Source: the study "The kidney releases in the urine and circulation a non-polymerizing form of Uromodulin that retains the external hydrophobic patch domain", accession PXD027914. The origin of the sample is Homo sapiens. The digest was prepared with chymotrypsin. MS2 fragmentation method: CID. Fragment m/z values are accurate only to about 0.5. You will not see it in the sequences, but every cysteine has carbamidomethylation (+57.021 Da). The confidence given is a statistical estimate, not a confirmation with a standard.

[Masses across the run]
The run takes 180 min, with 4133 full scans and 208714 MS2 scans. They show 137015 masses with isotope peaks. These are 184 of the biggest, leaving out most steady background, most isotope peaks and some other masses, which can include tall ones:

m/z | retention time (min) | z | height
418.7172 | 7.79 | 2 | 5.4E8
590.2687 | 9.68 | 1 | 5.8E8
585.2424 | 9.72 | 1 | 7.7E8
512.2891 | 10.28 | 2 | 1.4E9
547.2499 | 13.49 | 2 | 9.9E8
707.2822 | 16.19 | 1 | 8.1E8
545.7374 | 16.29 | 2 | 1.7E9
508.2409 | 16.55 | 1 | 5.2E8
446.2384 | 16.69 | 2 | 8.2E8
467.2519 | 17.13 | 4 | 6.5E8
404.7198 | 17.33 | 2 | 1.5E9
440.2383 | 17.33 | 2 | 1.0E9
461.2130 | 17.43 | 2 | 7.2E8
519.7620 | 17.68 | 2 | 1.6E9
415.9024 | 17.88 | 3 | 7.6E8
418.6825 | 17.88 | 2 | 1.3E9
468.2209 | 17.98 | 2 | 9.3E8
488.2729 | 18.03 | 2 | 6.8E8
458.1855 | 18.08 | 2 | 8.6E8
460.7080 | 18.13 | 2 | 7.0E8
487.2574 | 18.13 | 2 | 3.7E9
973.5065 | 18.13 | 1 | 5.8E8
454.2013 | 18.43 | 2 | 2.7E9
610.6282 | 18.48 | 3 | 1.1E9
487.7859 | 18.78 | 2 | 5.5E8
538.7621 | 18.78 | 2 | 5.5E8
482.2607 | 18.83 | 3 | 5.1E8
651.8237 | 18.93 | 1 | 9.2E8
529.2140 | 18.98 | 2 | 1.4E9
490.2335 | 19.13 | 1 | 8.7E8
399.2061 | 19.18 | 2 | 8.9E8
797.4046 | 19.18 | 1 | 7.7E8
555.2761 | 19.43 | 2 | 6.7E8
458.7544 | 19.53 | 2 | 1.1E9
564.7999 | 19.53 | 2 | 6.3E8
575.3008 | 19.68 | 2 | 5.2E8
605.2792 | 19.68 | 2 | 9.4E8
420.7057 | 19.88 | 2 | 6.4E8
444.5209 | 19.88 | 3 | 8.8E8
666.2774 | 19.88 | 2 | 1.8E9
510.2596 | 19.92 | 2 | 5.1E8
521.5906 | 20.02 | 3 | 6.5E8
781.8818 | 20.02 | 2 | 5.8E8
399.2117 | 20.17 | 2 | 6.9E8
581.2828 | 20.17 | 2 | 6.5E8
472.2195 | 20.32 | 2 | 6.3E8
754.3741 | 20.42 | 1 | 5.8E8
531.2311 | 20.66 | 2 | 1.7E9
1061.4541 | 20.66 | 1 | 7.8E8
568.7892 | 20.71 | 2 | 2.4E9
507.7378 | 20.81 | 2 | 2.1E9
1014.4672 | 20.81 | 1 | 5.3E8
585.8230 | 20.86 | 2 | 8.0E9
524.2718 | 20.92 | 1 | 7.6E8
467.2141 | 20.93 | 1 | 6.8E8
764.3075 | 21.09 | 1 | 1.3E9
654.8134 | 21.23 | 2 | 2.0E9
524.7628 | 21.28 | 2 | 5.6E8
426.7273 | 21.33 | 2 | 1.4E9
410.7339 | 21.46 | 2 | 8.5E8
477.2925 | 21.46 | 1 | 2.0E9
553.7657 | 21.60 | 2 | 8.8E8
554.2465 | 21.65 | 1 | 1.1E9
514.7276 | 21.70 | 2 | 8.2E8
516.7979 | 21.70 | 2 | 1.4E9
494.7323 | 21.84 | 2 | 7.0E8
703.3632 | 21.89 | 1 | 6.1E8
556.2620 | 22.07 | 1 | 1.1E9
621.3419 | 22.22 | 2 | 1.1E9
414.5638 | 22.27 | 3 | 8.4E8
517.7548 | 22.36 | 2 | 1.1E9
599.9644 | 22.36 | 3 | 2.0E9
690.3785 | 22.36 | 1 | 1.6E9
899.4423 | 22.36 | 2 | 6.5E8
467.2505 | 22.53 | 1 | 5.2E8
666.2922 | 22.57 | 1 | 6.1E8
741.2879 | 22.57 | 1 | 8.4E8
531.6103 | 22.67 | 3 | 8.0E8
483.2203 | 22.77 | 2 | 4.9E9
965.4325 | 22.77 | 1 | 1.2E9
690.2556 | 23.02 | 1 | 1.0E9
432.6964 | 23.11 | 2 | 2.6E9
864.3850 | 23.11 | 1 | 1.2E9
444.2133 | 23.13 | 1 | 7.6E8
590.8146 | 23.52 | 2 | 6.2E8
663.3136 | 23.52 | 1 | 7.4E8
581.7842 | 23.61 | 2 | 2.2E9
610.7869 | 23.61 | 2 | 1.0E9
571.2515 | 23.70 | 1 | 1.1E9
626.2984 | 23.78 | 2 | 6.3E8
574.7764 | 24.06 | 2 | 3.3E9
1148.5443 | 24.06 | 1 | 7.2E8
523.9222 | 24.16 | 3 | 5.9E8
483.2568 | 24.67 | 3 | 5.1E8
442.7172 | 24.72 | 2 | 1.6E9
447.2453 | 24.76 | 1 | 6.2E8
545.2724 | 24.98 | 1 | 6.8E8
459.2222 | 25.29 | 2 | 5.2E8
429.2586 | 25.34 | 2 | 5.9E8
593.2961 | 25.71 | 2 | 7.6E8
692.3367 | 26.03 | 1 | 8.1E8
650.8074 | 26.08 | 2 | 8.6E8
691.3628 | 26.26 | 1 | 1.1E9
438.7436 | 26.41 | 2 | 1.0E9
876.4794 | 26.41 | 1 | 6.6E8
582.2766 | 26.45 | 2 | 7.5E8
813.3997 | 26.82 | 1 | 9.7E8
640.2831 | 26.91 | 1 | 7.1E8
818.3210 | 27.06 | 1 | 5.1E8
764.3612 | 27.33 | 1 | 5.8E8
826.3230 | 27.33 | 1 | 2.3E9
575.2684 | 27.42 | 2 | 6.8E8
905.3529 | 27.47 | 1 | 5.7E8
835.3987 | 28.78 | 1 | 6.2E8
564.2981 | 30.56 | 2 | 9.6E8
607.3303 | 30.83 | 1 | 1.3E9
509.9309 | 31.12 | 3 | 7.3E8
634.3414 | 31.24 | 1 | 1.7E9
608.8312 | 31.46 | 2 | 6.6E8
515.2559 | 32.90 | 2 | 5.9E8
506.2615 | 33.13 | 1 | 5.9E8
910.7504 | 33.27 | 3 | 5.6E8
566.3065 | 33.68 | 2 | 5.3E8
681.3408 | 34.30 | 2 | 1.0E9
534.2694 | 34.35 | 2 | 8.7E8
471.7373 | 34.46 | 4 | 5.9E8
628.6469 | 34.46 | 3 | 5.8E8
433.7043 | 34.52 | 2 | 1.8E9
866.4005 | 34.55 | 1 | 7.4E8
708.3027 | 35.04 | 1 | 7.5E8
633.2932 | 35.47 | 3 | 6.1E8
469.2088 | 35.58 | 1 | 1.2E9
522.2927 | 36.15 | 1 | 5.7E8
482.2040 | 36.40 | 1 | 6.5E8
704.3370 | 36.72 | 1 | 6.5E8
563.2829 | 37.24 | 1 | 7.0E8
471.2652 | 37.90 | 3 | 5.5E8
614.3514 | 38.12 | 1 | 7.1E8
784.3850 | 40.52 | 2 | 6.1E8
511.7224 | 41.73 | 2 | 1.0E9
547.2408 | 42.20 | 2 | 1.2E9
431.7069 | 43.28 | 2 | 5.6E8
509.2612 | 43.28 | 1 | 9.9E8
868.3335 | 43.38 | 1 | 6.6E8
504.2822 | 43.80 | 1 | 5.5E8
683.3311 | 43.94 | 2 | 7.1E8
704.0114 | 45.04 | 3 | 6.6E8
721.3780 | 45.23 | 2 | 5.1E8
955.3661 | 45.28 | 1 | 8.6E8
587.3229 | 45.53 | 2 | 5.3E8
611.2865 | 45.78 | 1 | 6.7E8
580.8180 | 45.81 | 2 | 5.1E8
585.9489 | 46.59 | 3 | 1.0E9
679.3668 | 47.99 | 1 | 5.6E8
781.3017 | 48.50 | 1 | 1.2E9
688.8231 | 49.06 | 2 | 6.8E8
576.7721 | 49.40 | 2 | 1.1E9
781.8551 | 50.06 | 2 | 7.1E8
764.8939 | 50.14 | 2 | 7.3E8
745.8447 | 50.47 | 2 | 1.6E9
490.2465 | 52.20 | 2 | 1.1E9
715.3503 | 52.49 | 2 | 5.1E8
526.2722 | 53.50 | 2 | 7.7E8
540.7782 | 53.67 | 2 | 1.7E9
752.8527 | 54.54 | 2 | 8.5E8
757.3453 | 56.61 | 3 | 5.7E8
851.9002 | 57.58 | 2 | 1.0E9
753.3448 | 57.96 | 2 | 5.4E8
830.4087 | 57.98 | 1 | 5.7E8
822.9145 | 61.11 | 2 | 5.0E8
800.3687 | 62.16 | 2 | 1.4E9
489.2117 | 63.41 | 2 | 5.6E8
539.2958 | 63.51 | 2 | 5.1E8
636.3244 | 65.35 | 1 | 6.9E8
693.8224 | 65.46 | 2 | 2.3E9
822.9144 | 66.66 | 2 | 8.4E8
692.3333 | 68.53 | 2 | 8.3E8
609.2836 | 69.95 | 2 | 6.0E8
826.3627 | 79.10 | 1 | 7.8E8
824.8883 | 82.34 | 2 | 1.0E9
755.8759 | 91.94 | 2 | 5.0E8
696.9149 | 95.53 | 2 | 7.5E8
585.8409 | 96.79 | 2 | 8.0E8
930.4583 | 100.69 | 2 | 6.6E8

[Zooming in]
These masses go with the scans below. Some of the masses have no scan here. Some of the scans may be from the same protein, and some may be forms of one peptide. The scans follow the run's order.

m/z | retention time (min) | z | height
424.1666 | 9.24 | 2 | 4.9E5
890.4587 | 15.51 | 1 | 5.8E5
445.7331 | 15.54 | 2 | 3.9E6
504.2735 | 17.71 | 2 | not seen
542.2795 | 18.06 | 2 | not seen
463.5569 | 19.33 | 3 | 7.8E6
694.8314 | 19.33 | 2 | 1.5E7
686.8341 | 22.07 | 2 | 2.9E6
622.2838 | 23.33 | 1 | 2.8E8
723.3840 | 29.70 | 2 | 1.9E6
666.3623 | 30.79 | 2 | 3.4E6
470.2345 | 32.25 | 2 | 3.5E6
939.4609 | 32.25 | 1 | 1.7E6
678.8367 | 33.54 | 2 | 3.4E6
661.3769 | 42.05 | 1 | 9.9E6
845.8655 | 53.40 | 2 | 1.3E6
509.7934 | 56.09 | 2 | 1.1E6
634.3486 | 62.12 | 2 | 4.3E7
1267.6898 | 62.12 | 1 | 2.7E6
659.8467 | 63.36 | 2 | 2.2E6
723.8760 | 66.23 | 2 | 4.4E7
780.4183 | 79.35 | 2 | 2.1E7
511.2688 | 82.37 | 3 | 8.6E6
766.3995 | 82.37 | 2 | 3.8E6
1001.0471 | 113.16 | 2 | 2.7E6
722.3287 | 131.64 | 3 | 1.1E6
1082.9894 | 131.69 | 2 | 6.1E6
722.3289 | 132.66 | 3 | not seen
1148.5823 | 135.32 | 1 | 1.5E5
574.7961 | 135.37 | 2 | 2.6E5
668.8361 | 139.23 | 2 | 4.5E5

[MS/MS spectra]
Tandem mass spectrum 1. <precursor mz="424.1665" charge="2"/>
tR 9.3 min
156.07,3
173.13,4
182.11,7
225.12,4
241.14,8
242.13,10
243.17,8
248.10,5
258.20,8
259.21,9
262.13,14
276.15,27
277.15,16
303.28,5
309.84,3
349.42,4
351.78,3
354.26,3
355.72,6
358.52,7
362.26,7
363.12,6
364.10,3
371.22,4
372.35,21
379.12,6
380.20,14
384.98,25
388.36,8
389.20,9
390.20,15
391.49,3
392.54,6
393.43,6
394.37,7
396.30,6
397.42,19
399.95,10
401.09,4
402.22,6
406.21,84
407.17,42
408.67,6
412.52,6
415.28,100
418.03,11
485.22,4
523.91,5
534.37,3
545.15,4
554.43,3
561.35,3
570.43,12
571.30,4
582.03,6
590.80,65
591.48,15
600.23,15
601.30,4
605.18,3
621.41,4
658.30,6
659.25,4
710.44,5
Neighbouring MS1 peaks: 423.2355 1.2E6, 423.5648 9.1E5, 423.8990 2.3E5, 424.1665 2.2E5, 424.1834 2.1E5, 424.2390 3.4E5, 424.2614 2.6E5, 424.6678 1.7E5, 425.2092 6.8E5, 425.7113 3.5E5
Peak annotations:
mz,ion
156.07,y1
372.35,y3
485.22,y4
600.23,y5
248.10,b2
605.18,b5
225.12,y2-H2O
354.26,y3-H2O
415.28,precursor-H2O^2
601.30,y5 isotope
Candidate: CSDLESH, probability 80%; else another sequence or form, probability 20%
Protein: Plasma protease C1 inhibitor (SERPING1, P05155), if the peptide is right

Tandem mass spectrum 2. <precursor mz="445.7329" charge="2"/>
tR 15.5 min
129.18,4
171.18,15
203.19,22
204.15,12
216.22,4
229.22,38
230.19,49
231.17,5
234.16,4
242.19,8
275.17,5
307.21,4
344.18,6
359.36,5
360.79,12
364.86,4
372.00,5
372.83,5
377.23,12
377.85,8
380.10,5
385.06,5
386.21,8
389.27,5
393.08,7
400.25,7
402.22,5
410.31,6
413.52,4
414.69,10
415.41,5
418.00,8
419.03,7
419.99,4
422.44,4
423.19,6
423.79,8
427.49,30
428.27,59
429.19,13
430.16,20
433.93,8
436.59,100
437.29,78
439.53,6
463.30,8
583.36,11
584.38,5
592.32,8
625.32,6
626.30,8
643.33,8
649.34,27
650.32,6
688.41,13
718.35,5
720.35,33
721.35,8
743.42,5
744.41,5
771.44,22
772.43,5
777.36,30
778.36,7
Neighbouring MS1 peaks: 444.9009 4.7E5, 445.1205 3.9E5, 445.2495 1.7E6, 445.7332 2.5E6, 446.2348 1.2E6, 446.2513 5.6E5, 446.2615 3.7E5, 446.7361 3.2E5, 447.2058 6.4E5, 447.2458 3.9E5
Peak annotations:
mz,ion
463.30,y4
592.32,y5
649.34,y6
720.35,y7
360.79,y7^2
777.36,y8
171.18,b2
242.19,b3
428.27,b5
643.33,b7
771.44,b8
230.19,y2-H2O
410.31,b5-H2O
625.32,b7-H2O
626.30,b7-NH3
400.25,a5
743.42,a8
436.59,precursor-H2O^2
429.19,b5 isotope
650.32,y6 isotope
721.35,y7 isotope
772.43,b8 isotope
778.36,y8 isotope
Candidate: LGAGENTKT, probability 99%
Protein: Plasma protease C1 inhibitor (SERPING1, P05155)

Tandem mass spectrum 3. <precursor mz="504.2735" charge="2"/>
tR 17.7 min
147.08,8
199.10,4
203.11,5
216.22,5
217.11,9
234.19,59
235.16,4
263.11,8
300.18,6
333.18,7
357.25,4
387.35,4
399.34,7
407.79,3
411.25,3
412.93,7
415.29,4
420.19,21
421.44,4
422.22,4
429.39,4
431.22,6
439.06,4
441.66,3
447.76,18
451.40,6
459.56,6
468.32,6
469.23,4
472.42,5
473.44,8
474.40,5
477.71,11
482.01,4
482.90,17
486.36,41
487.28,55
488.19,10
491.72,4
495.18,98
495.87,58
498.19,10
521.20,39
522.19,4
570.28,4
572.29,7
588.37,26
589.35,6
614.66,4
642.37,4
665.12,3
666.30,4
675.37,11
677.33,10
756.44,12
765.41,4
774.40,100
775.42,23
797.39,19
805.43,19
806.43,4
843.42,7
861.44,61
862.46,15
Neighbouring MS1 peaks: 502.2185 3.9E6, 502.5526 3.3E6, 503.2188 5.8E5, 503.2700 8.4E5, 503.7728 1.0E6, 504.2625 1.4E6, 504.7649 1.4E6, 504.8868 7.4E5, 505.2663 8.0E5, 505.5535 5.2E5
Peak annotations:
mz,ion
147.08,y1
234.19,y2
333.18,y3
420.19,y4
521.20,y5
677.33,y7
805.43,y8
203.11,b2
487.28,b5
588.37,b6
675.37,b7
774.40,b8
861.44,b9
217.11,y2-NH3
570.28,b6-H2O
756.44,b8-H2O
843.42,b9-H2O
495.18,precursor-H2O^2
488.19,b5 isotope
522.19,y5 isotope
589.35,b6 isotope
775.42,b8 isotope
806.43,y8 isotope
862.46,b9 isotope
Candidate: TTKGVTSVSQ, probability 99%
Protein: Plasma protease C1 inhibitor (SERPING1, P05155)

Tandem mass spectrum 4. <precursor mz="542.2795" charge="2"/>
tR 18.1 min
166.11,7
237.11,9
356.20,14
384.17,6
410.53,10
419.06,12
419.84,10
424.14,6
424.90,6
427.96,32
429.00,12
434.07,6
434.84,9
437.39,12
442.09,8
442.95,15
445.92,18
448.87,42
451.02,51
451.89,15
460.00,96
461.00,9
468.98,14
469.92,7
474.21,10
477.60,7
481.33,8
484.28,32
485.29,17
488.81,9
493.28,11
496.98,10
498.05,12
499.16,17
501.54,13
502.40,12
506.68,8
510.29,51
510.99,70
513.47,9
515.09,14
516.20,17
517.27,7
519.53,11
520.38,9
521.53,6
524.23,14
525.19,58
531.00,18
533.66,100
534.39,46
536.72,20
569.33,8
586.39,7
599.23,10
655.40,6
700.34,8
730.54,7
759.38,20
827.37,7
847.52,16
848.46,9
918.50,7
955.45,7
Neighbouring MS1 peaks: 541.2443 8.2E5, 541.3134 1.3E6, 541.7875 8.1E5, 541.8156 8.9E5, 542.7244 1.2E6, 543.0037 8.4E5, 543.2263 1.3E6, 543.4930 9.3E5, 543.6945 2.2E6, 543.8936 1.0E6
Peak annotations:
mz,ion
166.11,y1
237.11,y2
384.17,y3
498.05,y4
599.23,y5
827.37,y7
955.45,y8
356.20,b3
586.39,b5
700.34,b6
847.52,b7
918.50,b8
460.00,b8^2
481.33,y4-NH3
569.33,b5-NH3
533.66,precursor-H2O^2
848.46,b7 isotope
Candidate: KKVETNM(ox)AF, probability 99%
Protein: Plasma protease C1 inhibitor (SERPING1, P05155)

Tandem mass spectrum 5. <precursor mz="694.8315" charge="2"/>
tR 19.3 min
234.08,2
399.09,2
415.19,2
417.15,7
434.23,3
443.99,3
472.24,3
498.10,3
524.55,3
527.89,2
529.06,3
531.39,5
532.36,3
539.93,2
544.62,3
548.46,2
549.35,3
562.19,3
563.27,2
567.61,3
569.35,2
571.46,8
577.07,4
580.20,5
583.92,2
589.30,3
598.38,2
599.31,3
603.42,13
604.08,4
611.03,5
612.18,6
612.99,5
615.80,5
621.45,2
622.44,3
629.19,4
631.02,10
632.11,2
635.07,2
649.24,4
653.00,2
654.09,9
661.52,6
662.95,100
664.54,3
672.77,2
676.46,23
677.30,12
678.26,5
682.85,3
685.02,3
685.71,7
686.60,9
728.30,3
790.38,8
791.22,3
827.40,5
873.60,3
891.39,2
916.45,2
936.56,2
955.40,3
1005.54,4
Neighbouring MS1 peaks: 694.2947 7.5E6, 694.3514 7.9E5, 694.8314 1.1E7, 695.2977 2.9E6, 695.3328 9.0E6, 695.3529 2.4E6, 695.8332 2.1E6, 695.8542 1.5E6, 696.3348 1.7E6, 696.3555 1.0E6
Relative to scan 4, the neutral mass is about 305.10 Da heavier. The peaks in common include that scan's y4, y5, y7 and y8. Shifted by that mass: that scan's b3 to 661.52 (b6 here), b5 to 891.39 (b8 here), b6 to 1005.54 (b9 here).
Peak annotations:
mz,ion
498.10,y4
599.31,y5
728.30,y6
827.40,y7
955.40,y8
434.23,b4
562.19,b5
661.52,b6
790.38,b7
891.39,b8
1005.54,b9
417.15,b4-NH3
873.60,b8-H2O
603.42,b11-H2O^2
791.22,b7 isotope
Candidate: SAM(ox)KKVETNM(ox)AF, probability 99%
Protein: Plasma protease C1 inhibitor (SERPING1, P05155)

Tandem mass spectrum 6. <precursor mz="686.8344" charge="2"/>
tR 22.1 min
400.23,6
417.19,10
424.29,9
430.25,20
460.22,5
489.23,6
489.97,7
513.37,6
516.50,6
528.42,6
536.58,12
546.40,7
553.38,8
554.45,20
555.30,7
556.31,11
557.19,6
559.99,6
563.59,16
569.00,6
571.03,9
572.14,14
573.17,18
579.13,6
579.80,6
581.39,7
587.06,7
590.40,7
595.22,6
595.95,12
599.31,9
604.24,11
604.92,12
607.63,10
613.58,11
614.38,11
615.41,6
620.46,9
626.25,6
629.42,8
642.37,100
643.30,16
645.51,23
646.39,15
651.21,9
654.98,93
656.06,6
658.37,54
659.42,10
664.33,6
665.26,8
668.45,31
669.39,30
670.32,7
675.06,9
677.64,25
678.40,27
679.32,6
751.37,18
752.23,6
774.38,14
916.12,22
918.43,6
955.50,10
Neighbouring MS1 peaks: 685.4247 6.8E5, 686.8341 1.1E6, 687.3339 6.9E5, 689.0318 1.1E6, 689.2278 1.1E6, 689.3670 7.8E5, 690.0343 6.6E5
Relative to scan 5, this peptide measures about 15.99 Da lighter. Shared peaks include scan 5's y5 and y8. Moved by the same mass: that scan's b5 to 546.40, b6 to 645.51, b7 to 774.38.
Peak annotations:
mz,ion
599.31,y5
955.50,y8
546.40,b5
645.51,b6
774.38,b7
400.23,b4-H2O
528.42,b5-H2O
Candidate: SAMKKVETNM(ox)AF, probability 99%
Protein: Plasma protease C1 inhibitor (SERPING1, P05155)

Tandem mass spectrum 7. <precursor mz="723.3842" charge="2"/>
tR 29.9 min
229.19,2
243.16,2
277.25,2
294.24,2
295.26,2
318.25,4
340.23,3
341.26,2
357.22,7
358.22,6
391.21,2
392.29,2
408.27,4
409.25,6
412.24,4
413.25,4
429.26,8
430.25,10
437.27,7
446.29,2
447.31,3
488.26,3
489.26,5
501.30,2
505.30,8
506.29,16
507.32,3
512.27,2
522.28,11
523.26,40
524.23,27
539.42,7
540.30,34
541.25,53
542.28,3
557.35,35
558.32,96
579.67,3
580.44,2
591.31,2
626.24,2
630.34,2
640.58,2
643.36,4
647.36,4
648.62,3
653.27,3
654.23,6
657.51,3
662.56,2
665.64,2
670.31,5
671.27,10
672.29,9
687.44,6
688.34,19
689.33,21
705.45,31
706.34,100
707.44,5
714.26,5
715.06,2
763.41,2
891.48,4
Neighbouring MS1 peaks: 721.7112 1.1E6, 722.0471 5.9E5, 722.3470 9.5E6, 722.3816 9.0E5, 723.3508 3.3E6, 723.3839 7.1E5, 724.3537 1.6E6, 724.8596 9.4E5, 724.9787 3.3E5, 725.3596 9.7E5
Peak annotations: -
Candidate: none found

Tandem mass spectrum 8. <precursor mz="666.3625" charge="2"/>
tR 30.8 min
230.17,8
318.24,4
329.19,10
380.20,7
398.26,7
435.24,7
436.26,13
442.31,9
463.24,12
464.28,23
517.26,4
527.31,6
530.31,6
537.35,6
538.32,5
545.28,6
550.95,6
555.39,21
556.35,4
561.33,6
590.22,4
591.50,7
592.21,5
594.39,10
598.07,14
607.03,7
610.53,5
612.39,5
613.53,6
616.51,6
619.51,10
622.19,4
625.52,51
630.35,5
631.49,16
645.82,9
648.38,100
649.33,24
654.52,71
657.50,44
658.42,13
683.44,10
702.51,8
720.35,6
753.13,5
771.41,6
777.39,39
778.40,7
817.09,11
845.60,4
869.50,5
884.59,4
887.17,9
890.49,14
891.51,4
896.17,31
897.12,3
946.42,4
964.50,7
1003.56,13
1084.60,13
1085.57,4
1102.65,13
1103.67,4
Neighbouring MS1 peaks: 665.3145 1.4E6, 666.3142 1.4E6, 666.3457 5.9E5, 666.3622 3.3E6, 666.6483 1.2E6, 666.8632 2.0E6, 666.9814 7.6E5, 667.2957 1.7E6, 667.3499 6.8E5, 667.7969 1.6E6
Against scan 2, this peptide measures about 441.26 Da heavier. Recurring here: scan 2's y4, y5, y6, y7 and y8. Shifted by that mass: that scan's b2 to 612.39 (b6 here), b3 to 683.44 (b7 here), b5 to 869.50 (b9 here), b7 to 1084.60 (b11 here).
Peak annotations:
mz,ion
463.24,y4
592.21,y5
649.33,y6
720.35,y7
777.39,y8
890.49,y9
1003.56,y10
1102.65,y11
230.17,b2
329.19,b3
442.31,b4
555.39,b5
612.39,b6
683.44,b7
869.50,b9
1084.60,b11
537.35,b5-H2O
594.39,b6-H2O
527.31,a5
657.50,precursor-H2O^2
556.35,b5 isotope
778.40,y8 isotope
891.51,y9 isotope
1103.67,y11 isotope
Candidate: TQVLLGAGENTKT, probability 99%
Protein: Plasma protease C1 inhibitor (SERPING1, P05155)

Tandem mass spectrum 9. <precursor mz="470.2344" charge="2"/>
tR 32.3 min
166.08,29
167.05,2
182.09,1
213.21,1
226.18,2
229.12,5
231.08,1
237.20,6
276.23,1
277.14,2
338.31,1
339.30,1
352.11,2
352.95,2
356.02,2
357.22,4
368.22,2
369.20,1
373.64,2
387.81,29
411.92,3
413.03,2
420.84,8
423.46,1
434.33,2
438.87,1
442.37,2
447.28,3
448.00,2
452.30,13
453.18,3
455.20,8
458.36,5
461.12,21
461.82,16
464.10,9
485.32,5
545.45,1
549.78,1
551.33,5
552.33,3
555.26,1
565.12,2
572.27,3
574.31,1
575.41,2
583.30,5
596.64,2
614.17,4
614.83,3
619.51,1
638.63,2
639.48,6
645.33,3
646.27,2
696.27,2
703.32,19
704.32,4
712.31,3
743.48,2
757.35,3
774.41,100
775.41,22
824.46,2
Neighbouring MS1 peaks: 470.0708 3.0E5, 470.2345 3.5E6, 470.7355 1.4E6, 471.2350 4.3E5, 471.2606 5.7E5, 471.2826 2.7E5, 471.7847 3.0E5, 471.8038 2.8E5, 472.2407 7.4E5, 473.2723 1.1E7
Against scan 4, the neutral mass is about 144.09 Da lighter. Shared peaks include scan 4's y1 and y2. Moved by the same mass, divided by the ion's charge: that scan's b7 to 703.32 (b6 here), b8 to 774.41 (b7 here), b8^2 to 387.81 (b7^2 here).
Peak annotations:
mz,ion
166.08,y1
237.20,y2
368.22,y3
583.30,y5
712.31,y6
357.22,b3
458.36,b4
572.27,b5
703.32,b6
774.41,b7
387.81,b7^2
757.35,b7-NH3
461.12,precursor-H2O^2
704.32,b6 isotope
775.41,b7 isotope
Candidate: KVETNMAF, probability 99%
Protein: Plasma protease C1 inhibitor (SERPING1, P05155)

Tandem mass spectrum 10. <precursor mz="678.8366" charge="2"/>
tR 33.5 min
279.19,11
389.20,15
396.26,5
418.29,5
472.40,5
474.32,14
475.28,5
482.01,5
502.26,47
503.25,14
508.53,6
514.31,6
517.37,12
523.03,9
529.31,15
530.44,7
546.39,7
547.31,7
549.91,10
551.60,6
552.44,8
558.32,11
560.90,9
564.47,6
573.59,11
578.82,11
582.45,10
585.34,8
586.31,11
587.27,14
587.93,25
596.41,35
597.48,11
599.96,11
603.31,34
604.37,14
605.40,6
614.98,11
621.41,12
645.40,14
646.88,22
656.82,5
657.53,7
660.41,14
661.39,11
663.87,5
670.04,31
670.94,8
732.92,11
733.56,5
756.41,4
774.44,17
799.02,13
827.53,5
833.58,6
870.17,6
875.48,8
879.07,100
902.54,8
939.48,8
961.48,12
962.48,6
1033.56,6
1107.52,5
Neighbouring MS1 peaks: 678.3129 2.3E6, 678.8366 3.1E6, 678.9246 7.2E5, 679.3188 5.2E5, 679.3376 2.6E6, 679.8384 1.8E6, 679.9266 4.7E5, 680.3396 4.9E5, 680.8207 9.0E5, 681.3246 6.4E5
Against scan 6, the neutral mass is about 16.00 Da lighter. Recurring here: scan 6's b5, b6 and b7. Shifted by that mass: that scan's y8 to 939.48.
Peak annotations:
mz,ion
482.01,y4
939.48,y8
599.96,y10^2
418.29,b4
546.39,b5
645.40,b6
774.44,b7
875.48,b8
560.90,b10^2
596.41,b11^2
529.31,b5-NH3
756.41,b7-H2O
670.04,precursor-H2O^2
530.44,b5-NH3 isotope
Candidate: SAMKKVETNMAF, probability 99%
Protein: Plasma protease C1 inhibitor (SERPING1, P05155)

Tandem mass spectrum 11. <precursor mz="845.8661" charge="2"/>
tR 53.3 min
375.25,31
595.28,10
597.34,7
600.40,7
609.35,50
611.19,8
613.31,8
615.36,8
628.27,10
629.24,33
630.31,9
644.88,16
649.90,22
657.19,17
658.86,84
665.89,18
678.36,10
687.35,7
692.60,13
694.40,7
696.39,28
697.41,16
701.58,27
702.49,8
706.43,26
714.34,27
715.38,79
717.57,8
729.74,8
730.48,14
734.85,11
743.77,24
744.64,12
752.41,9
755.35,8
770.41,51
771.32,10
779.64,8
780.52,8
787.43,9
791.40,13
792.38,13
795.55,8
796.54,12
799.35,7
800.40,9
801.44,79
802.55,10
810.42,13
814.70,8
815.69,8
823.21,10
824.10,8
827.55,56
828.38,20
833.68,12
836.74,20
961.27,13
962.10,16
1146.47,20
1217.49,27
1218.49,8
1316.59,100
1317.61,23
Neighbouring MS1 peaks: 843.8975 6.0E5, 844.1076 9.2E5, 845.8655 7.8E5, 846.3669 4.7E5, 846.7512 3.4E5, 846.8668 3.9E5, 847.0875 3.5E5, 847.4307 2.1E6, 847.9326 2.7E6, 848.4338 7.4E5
Peak annotations:
mz,ion
375.25,y4
1146.47,b10
1217.49,b11
609.35,b11^2
1316.59,b12
658.86,b12^2
715.38,b13^2
801.44,b15^2 or a7
836.74,precursor-H2O^2
1218.49,b11 isotope
1317.61,b12 isotope
Candidate: CSDLESHSTEAVLGDA, probability 90%
Protein: Plasma protease C1 inhibitor (SERPING1, P05155)

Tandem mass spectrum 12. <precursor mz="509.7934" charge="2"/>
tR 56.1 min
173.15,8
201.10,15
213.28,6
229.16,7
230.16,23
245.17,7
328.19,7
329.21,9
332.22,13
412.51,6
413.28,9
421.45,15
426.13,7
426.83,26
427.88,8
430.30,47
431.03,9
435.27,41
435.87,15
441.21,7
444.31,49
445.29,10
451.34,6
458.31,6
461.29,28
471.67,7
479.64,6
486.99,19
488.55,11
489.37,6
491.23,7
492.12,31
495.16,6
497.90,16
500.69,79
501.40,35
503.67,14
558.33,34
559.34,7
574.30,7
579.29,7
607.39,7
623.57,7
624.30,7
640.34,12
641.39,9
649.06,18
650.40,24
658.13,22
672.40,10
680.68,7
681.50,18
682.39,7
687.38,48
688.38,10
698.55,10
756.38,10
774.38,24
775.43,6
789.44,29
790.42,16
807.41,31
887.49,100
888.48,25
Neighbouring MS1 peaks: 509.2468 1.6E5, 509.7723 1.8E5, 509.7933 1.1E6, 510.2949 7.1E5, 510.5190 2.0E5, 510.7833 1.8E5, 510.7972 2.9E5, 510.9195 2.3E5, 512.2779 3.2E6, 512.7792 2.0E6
Peak annotations:
mz,ion
245.17,y2
332.22,y3
461.29,y4
574.30,y5
688.38,y6
789.44,y7
230.16,b2
558.33,b5
687.38,b6
774.38,b7
887.49,b8
444.31,b8^2
213.28,b2-NH3
756.38,b7-H2O
500.69,precursor-H2O^2
559.34,b5 isotope
775.43,b7 isotope
790.42,y7 isotope
888.48,b8 isotope
Candidate: TKTNLESIL, probability 99%
Protein: Plasma protease C1 inhibitor (SERPING1, P05155)

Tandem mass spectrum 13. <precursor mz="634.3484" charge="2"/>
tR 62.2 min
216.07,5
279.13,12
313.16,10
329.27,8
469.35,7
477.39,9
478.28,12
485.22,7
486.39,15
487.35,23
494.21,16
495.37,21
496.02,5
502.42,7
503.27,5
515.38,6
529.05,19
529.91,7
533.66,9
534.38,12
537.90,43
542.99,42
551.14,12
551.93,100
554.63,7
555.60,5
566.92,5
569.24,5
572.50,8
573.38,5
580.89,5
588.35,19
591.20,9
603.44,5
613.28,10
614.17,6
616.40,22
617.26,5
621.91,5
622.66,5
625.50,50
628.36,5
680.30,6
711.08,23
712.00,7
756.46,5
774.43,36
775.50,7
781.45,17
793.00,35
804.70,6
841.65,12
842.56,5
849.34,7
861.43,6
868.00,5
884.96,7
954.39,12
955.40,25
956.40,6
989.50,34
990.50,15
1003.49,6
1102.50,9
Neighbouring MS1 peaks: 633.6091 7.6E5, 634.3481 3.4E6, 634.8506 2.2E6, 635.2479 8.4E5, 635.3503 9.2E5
Compared with scan 3, this peptide measures about 260.15 Da heavier. The peaks in common include that scan's b5, b6, b8 and b9. Moved by the same mass: scan 3's y2 to 494.21 (y4 here), y4 to 680.30 (y6 here), y5 to 781.45 (y7 here).
Peak annotations:
mz,ion
279.13,y2
494.21,y4
680.30,y6
781.45,y7
487.35,b5
588.35,b6
774.43,b8
861.43,b9
989.50,b10
495.37,b10^2
1102.50,b11
551.93,b11^2
313.16,b3-H2O
469.35,b5-H2O
756.46,b8-H2O
542.99,b11-H2O^2
625.50,precursor-H2O^2
775.50,b8 isotope
990.50,b10 isotope
Candidate: TTKGVTSVSQIF, probability 99%
Protein: Plasma protease C1 inhibitor (SERPING1, P05155)

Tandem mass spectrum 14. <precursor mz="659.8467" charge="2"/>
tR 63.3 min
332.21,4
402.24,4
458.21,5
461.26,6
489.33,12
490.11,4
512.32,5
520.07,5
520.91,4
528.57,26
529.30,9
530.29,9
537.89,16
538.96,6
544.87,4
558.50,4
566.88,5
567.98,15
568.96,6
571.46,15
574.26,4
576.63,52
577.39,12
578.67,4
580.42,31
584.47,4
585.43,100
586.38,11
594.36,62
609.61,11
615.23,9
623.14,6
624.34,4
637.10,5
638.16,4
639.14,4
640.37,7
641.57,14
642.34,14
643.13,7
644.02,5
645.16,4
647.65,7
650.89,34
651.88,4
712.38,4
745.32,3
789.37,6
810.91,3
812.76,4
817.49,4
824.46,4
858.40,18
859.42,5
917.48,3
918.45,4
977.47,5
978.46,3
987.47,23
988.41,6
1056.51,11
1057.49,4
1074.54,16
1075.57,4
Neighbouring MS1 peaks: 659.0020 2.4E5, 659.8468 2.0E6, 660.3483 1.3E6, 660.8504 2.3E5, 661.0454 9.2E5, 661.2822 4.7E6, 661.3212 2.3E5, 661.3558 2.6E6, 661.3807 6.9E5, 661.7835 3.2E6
Compared with scan 12, this peptide measures about 300.11 Da heavier. Recurring here: scan 12's y3, y4, y5 and y7. Moved by the same mass, divided by the ion's charge: scan 12's b5 to 858.40 (b8 here), b6 to 987.47 (b9 here), b7 to 1074.54 (b10 here), b8^2 to 594.36 (b11^2 here).
Peak annotations:
mz,ion
332.21,y3
461.26,y4
574.26,y5
789.37,y7
917.48,y8
402.24,b4
745.32,b7
858.40,b8
987.47,b9
1074.54,b10
537.89,b10^2
594.36,b11^2
512.32,b5-H2O
1056.51,b10-H2O
650.89,precursor-H2O^2
859.42,b8 isotope
988.41,b9 isotope
1075.57,b10 isotope
Candidate: GENTKTNLESIL, probability 99%
Protein: Plasma protease C1 inhibitor (SERPING1, P05155)

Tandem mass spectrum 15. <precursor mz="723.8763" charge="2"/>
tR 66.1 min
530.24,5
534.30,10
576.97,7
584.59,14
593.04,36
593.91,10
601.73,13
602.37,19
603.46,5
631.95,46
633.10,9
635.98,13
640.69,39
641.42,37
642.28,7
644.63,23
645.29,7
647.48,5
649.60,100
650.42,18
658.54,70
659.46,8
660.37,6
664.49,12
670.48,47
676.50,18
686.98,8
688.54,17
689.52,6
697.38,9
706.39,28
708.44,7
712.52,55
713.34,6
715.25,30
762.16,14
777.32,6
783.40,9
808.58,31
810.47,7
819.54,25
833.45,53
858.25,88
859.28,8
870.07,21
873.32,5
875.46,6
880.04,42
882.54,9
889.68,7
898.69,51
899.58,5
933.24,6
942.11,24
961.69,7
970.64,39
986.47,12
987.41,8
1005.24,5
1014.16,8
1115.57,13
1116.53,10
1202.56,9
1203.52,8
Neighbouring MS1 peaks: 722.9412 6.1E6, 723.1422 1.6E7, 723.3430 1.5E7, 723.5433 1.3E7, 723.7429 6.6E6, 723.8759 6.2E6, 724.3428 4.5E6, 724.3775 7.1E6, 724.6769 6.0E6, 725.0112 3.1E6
Compared with scan 14, the neutral mass is about 128.06 Da heavier. Moved by the same mass: scan 14's b4 to 530.24 (b6 here), b7 to 873.32 (b9 here), b8 to 986.47 (b10 here), b9 to 1115.57 (b11 here), b10 to 1202.56 (b12 here).
Peak annotations:
mz,ion
688.54,y6
530.24,b6
873.32,b9
986.47,b10
1115.57,b11
1202.56,b12
658.54,b13^2 or b7
689.52,y6 isotope
987.41,b10 isotope
1116.53,b11 isotope
1203.52,b12 isotope
Candidate: GAGENTKTNLESIL, probability 55%; else EDSQNRKKLSEL, probability 15%; else another sequence or form, probability 30%
Protein: Plasma protease C1 inhibitor (SERPING1, P05155), if the peptide is right

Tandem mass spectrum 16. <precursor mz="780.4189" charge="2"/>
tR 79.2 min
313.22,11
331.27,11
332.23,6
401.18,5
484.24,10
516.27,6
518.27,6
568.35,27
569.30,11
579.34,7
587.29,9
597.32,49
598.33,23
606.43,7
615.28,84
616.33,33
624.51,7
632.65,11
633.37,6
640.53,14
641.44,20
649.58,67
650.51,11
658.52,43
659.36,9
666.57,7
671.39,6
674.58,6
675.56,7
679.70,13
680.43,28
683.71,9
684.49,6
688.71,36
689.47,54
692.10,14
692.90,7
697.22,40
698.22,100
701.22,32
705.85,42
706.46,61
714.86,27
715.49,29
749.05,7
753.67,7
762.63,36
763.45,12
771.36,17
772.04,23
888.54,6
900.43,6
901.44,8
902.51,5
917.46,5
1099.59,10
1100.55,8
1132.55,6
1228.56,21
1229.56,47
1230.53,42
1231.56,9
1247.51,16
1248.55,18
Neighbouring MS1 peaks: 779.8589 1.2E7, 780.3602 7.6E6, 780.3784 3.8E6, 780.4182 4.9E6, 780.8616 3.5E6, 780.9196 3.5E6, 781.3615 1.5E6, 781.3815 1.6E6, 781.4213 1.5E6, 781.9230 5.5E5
Compared with scan 14, this peptide measures about 241.14 Da heavier. Shared peaks include scan 14's y8. Moved by the same mass, divided by the ion's charge: that scan's b8 to 1099.59 (b11 here), b9 to 1228.56 (b12 here), b10^2 to 658.52 (b13^2 here).
Peak annotations:
mz,ion
917.46,y8
1132.55,y10
1099.59,b11
1228.56,b12
658.52,b13^2
671.39,y6-NH3
900.43,y8-NH3
714.86,b14^2 or y14-H2O^2
1100.55,b11 isotope
Candidate: LGAGENTKTNLESIL, probability 99%
Protein: Plasma protease C1 inhibitor (SERPING1, P05155)

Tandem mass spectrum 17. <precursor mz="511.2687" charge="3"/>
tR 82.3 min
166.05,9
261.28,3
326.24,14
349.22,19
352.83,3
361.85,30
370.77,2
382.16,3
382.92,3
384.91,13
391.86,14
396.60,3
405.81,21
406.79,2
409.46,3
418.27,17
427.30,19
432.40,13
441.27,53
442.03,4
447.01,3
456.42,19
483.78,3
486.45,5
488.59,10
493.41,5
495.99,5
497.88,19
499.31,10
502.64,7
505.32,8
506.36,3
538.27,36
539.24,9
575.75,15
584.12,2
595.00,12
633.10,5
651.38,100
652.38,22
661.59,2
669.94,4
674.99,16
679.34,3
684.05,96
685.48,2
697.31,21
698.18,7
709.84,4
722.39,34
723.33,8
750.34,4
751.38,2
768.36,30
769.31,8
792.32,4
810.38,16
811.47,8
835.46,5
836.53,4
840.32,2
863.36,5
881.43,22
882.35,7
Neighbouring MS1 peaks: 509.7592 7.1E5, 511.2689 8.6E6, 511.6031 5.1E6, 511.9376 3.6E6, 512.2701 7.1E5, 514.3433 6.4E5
Peak annotations:
mz,ion
166.05,y1
382.16,y3
538.27,y4
651.38,y5
326.24,y5^2
722.39,y6
361.85,y6^2
835.46,y7
418.27,y7^2
709.84,y12^2
261.28,b2
697.31,b6
349.22,b6^2
810.38,b7
405.81,b7^2
881.43,b8
441.27,b8^2
497.88,b9^2
575.75,b10^2
684.05,b12^2
456.42,b12^3
679.34,b6-H2O
432.40,b8-H2O^2
674.99,b12-H2O^2
539.24,y4 isotope
652.38,y5 isotope
698.18,b6 isotope
723.33,y6 isotope
811.47,b7 isotope
882.35,b8 isotope
Candidate: IFHSPDLAIRDTF, probability 99%
Protein: Plasma protease C1 inhibitor (SERPING1, P05155)

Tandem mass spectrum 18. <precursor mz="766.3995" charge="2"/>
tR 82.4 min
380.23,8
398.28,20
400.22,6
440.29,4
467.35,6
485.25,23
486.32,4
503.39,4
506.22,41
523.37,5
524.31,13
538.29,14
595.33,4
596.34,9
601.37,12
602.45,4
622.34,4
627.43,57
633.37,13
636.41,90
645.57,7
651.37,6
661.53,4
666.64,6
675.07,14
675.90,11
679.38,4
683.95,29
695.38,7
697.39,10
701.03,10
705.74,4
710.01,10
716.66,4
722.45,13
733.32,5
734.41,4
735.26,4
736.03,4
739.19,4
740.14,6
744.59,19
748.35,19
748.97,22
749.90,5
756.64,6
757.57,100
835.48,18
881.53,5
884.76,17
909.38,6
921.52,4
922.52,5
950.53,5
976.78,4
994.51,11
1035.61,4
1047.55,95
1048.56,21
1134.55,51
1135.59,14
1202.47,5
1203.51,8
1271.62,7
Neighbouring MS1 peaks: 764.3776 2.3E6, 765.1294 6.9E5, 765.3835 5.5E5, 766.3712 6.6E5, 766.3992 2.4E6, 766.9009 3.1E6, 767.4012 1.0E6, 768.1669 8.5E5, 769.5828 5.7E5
Same neutral mass as scan 17, in a different charge state and at about the same time. The peaks in common include that scan's b6, b8, b12^2, y4, y5, y6, y7 and y12^2.
Peak annotations:
mz,ion
538.29,y4
651.37,y5
722.45,y6
835.48,y7
950.53,y8
1047.55,y9
524.31,y9^2
1134.55,y10
1271.62,y11
636.41,y11^2
710.01,y12^2
398.28,b3
485.25,b4
697.39,b6
881.53,b8
994.51,b9
683.95,b12^2
627.43,y11-H2O^2
701.03,y12-H2O^2
380.23,b3-H2O
467.35,b4-H2O
679.38,b6-H2O
633.37,y5-H2O or b11^2
757.57,precursor-H2O^2
486.32,b4 isotope
1048.56,y9 isotope
1135.59,y10 isotope
Candidate: IFHSPDLAIRDTF, probability 99%
Protein: Plasma protease C1 inhibitor (SERPING1, P05155)

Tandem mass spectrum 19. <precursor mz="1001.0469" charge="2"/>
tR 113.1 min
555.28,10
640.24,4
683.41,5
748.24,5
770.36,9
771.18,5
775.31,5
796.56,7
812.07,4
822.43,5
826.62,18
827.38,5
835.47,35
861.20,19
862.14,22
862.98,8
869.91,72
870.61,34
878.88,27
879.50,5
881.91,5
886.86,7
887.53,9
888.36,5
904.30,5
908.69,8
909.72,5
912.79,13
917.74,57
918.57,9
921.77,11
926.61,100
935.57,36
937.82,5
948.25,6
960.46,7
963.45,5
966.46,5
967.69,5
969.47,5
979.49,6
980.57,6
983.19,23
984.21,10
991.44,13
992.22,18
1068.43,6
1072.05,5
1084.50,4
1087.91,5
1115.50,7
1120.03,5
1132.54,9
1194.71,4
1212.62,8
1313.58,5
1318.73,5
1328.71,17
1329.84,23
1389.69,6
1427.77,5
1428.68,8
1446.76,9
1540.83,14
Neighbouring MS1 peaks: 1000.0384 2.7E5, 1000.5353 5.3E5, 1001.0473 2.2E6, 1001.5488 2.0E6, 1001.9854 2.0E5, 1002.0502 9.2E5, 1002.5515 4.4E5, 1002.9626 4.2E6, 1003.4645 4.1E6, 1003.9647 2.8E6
Relative to scan 16, this peptide measures about 441.26 Da heavier. The peaks in common include that scan's y8 and y10. Moved by the same mass, divided by the ion's charge: scan 16's b11 to 1540.83 (b15 here), b13^2 to 878.88 (b17^2 here).
Peak annotations:
mz,ion
917.74,y8
1132.54,y10
1318.73,y12
1389.69,y13
1446.76,y14
555.28,b5
683.41,b7
1084.50,b11
1212.62,b12
1313.58,b13
1427.77,b14
1540.83,b15
835.47,b16^2
878.88,b17^2
935.57,b18^2
1115.50,y10-NH3
1428.68,y14-H2O
966.46,b10-NH3
1194.71,b12-H2O
926.61,b18-H2O^2
992.22,precursor-H2O^2
918.57,y8 isotope
Candidate: TQVLLGAGENTKTNLESIL, probability 99%
Protein: Plasma protease C1 inhibitor (SERPING1, P05155)

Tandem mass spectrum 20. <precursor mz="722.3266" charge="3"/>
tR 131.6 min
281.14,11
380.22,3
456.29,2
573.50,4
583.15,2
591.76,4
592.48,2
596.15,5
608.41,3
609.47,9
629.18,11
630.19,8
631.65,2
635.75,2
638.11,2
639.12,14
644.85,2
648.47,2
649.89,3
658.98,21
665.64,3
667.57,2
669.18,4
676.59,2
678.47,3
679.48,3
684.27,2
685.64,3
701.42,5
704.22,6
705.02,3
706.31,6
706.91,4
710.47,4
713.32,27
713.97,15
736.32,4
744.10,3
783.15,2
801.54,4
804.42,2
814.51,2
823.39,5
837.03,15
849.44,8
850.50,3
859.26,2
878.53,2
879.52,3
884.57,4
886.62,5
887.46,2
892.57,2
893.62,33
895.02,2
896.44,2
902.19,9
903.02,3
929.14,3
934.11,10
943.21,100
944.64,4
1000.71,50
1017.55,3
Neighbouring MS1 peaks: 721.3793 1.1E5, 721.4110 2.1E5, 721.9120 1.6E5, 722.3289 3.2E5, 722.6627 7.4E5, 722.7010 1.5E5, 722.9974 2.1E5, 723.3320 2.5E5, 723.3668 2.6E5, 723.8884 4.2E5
Compared with scan 11, the neutral mass is about 474.24 Da heavier. Recurring here: that scan's b11^2 and b12^2. Moved by the same mass: that scan's y4 to 849.44 (y8 here).
Peak annotations:
mz,ion
281.14,y2
380.22,y3
736.32,y7
849.44,y8
902.19,y17^2
609.47,b11^2
658.98,b12^2
837.03,b16^2
893.62,b17^2
943.21,b18^2
1000.71,b19^2
934.11,b18-H2O^2
850.50,y8 isotope
Candidate: CSDLESHSTEAVLGDALVDF, probability 99%
Protein: Plasma protease C1 inhibitor (SERPING1, P05155)

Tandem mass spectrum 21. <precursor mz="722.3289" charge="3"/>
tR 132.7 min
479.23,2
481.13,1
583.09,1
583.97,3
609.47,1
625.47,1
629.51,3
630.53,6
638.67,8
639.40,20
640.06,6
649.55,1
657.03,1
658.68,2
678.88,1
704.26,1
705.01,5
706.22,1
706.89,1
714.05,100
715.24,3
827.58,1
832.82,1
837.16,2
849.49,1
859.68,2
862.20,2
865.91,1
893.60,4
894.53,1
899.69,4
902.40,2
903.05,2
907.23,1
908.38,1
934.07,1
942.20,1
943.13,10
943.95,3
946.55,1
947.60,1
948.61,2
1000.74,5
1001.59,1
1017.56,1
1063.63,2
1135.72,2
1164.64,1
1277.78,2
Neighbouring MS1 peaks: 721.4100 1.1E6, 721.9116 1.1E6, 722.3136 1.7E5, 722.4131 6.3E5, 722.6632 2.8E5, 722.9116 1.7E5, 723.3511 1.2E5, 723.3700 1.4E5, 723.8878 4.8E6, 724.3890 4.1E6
The same precursor as scan 20. The peaks in common include that scan's b17^2, b18^2, b19^2 and y17^2.
Peak annotations:
mz,ion
948.61,y9
902.40,y17^2
893.60,b17^2
943.13,b18^2
1000.74,b19^2
Candidate: CSDLESHSTEAVLGDALVDF, probability 90%
Protein: Plasma protease C1 inhibitor (SERPING1, P05155)

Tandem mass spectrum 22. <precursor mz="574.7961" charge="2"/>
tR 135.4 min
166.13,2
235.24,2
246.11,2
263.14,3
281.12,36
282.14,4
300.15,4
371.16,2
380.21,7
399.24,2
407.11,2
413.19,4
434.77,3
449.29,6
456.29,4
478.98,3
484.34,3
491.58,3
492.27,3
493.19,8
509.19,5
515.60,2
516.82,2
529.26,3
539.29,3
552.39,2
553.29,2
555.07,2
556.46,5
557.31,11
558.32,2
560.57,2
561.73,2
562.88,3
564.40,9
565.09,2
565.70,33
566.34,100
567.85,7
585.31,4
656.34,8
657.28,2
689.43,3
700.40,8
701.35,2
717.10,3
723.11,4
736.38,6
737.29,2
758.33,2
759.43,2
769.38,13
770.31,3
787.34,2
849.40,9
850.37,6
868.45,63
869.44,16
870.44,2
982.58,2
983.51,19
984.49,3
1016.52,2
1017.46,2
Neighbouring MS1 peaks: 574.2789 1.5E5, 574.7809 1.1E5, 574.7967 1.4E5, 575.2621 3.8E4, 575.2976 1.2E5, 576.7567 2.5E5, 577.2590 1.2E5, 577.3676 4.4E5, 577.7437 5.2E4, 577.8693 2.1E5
Compared with scan 20, the neutral mass is about 1016.38 Da lighter. The peaks in common include scan 20's y2, y3, y7 and y8.
Peak annotations:
mz,ion
166.13,y1
281.12,y2
380.21,y3
493.19,y4
564.40,y5
736.38,y7
849.40,y8
300.15,b3
413.19,b4
585.31,b6
656.34,b7
769.38,b8
868.45,b9
983.51,b10
263.14,y2-H2O
557.31,a6
565.70,precursor-H2O^2
657.28,b7 isotope
737.29,y7 isotope
770.31,b8 isotope
850.37,y8 isotope
869.44,b9 isotope
984.49,b10 isotope
Candidate: EAVLGDALVDF, probability 99%
Protein: Plasma protease C1 inhibitor (SERPING1, P05155)

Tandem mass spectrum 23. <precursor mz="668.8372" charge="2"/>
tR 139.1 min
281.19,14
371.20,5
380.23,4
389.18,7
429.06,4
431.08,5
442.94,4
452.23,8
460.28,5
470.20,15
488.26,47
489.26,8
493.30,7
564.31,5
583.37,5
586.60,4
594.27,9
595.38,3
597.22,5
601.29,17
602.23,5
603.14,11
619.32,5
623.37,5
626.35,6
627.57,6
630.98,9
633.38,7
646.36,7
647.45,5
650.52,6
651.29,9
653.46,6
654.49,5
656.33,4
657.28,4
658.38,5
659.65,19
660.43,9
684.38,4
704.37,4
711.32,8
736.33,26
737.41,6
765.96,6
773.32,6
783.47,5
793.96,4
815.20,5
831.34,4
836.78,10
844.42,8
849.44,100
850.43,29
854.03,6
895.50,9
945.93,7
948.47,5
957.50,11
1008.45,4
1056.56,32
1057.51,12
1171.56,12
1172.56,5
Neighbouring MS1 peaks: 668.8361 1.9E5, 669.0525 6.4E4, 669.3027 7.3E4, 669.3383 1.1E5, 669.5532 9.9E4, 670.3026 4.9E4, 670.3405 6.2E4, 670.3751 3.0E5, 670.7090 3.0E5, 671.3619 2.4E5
Relative to scan 22, this peptide measures about 188.08 Da heavier. Recurring here: scan 22's y2, y3, y4, y5, y7 and y8. Shifted by that mass: that scan's b3 to 488.26 (b5 here), b4 to 601.29 (b6 here), b6 to 773.32 (b8 here), b7 to 844.42 (b9 here), b8 to 957.50 (b10 here).
Peak annotations:
mz,ion
281.19,y2
380.23,y3
493.30,y4
564.31,y5
736.33,y7
849.44,y8
948.47,y9
389.18,b4
488.26,b5
601.29,b6
658.38,b7
773.32,b8
844.42,b9
957.50,b10
1056.56,b11
1171.56,b12
831.34,y8-H2O
371.20,b4-H2O
470.20,b5-H2O
583.37,b6-H2O
460.28,a5
659.65,precursor-H2O^2
489.26,b5 isotope
602.23,b6 isotope
737.41,y7 isotope
850.43,y8 isotope
1057.51,b11 isotope
1172.56,b12 isotope
Candidate: STEAVLGDALVDF, probability 99%
Protein: Plasma protease C1 inhibitor (SERPING1, P05155)

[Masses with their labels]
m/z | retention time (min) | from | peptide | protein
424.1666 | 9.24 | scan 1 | CSDLESH (uncertain) | SERPING1, if the peptide is right
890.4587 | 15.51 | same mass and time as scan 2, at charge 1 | LGAGENTKT | SERPING1
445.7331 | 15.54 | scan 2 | LGAGENTKT | SERPING1
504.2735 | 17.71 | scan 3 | TTKGVTSVSQ | SERPING1
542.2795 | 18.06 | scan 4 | KKVETNM(ox)AF | SERPING1
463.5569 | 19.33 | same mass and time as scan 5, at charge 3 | SAM(ox)KKVETNM(ox)AF | SERPING1
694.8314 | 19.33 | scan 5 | SAM(ox)KKVETNM(ox)AF | SERPING1
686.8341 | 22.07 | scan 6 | SAMKKVETNM(ox)AF | SERPING1
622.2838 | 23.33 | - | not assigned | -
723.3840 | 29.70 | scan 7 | not assigned | -
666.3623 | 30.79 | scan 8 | TQVLLGAGENTKT | SERPING1
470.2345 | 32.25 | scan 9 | KVETNMAF | SERPING1
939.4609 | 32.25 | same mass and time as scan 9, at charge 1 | KVETNMAF | SERPING1
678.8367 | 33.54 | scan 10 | SAMKKVETNMAF | SERPING1
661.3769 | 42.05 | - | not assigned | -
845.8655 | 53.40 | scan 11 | CSDLESHSTEAVLGDA | SERPING1
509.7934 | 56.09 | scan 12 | TKTNLESIL | SERPING1
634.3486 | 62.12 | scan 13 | TTKGVTSVSQIF | SERPING1
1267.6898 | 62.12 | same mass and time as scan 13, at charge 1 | TTKGVTSVSQIF | SERPING1
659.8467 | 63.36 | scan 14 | GENTKTNLESIL | SERPING1
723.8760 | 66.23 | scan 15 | GAGENTKTNLESIL (uncertain) | SERPING1, if the peptide is right
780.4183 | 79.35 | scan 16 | LGAGENTKTNLESIL | SERPING1
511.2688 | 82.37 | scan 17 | IFHSPDLAIRDTF | SERPING1
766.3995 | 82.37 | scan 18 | IFHSPDLAIRDTF | SERPING1
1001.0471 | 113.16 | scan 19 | TQVLLGAGENTKTNLESIL | SERPING1
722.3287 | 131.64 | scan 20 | CSDLESHSTEAVLGDALVDF | SERPING1
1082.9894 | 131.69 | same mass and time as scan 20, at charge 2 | CSDLESHSTEAVLGDALVDF | SERPING1
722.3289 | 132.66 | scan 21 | CSDLESHSTEAVLGDALVDF | SERPING1
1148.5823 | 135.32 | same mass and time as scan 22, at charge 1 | EAVLGDALVDF | SERPING1
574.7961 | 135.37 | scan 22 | EAVLGDALVDF | SERPING1
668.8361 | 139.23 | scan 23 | STEAVLGDALVDF | SERPING1

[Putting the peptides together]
- Scans 2, 3, 4, 5, 6, 8, 9, 10, 11, 12, 13, 14, 16, 17, 18, 19, 20, 21, 22 and 23: 16 peptides of Plasma protease C1 inhibitor (SERPING1, P05155). These scans cover residues 130-149, 158-169, 179-197 and 214-236 of its 500 residues. Scans 1 and 15 may belong here too.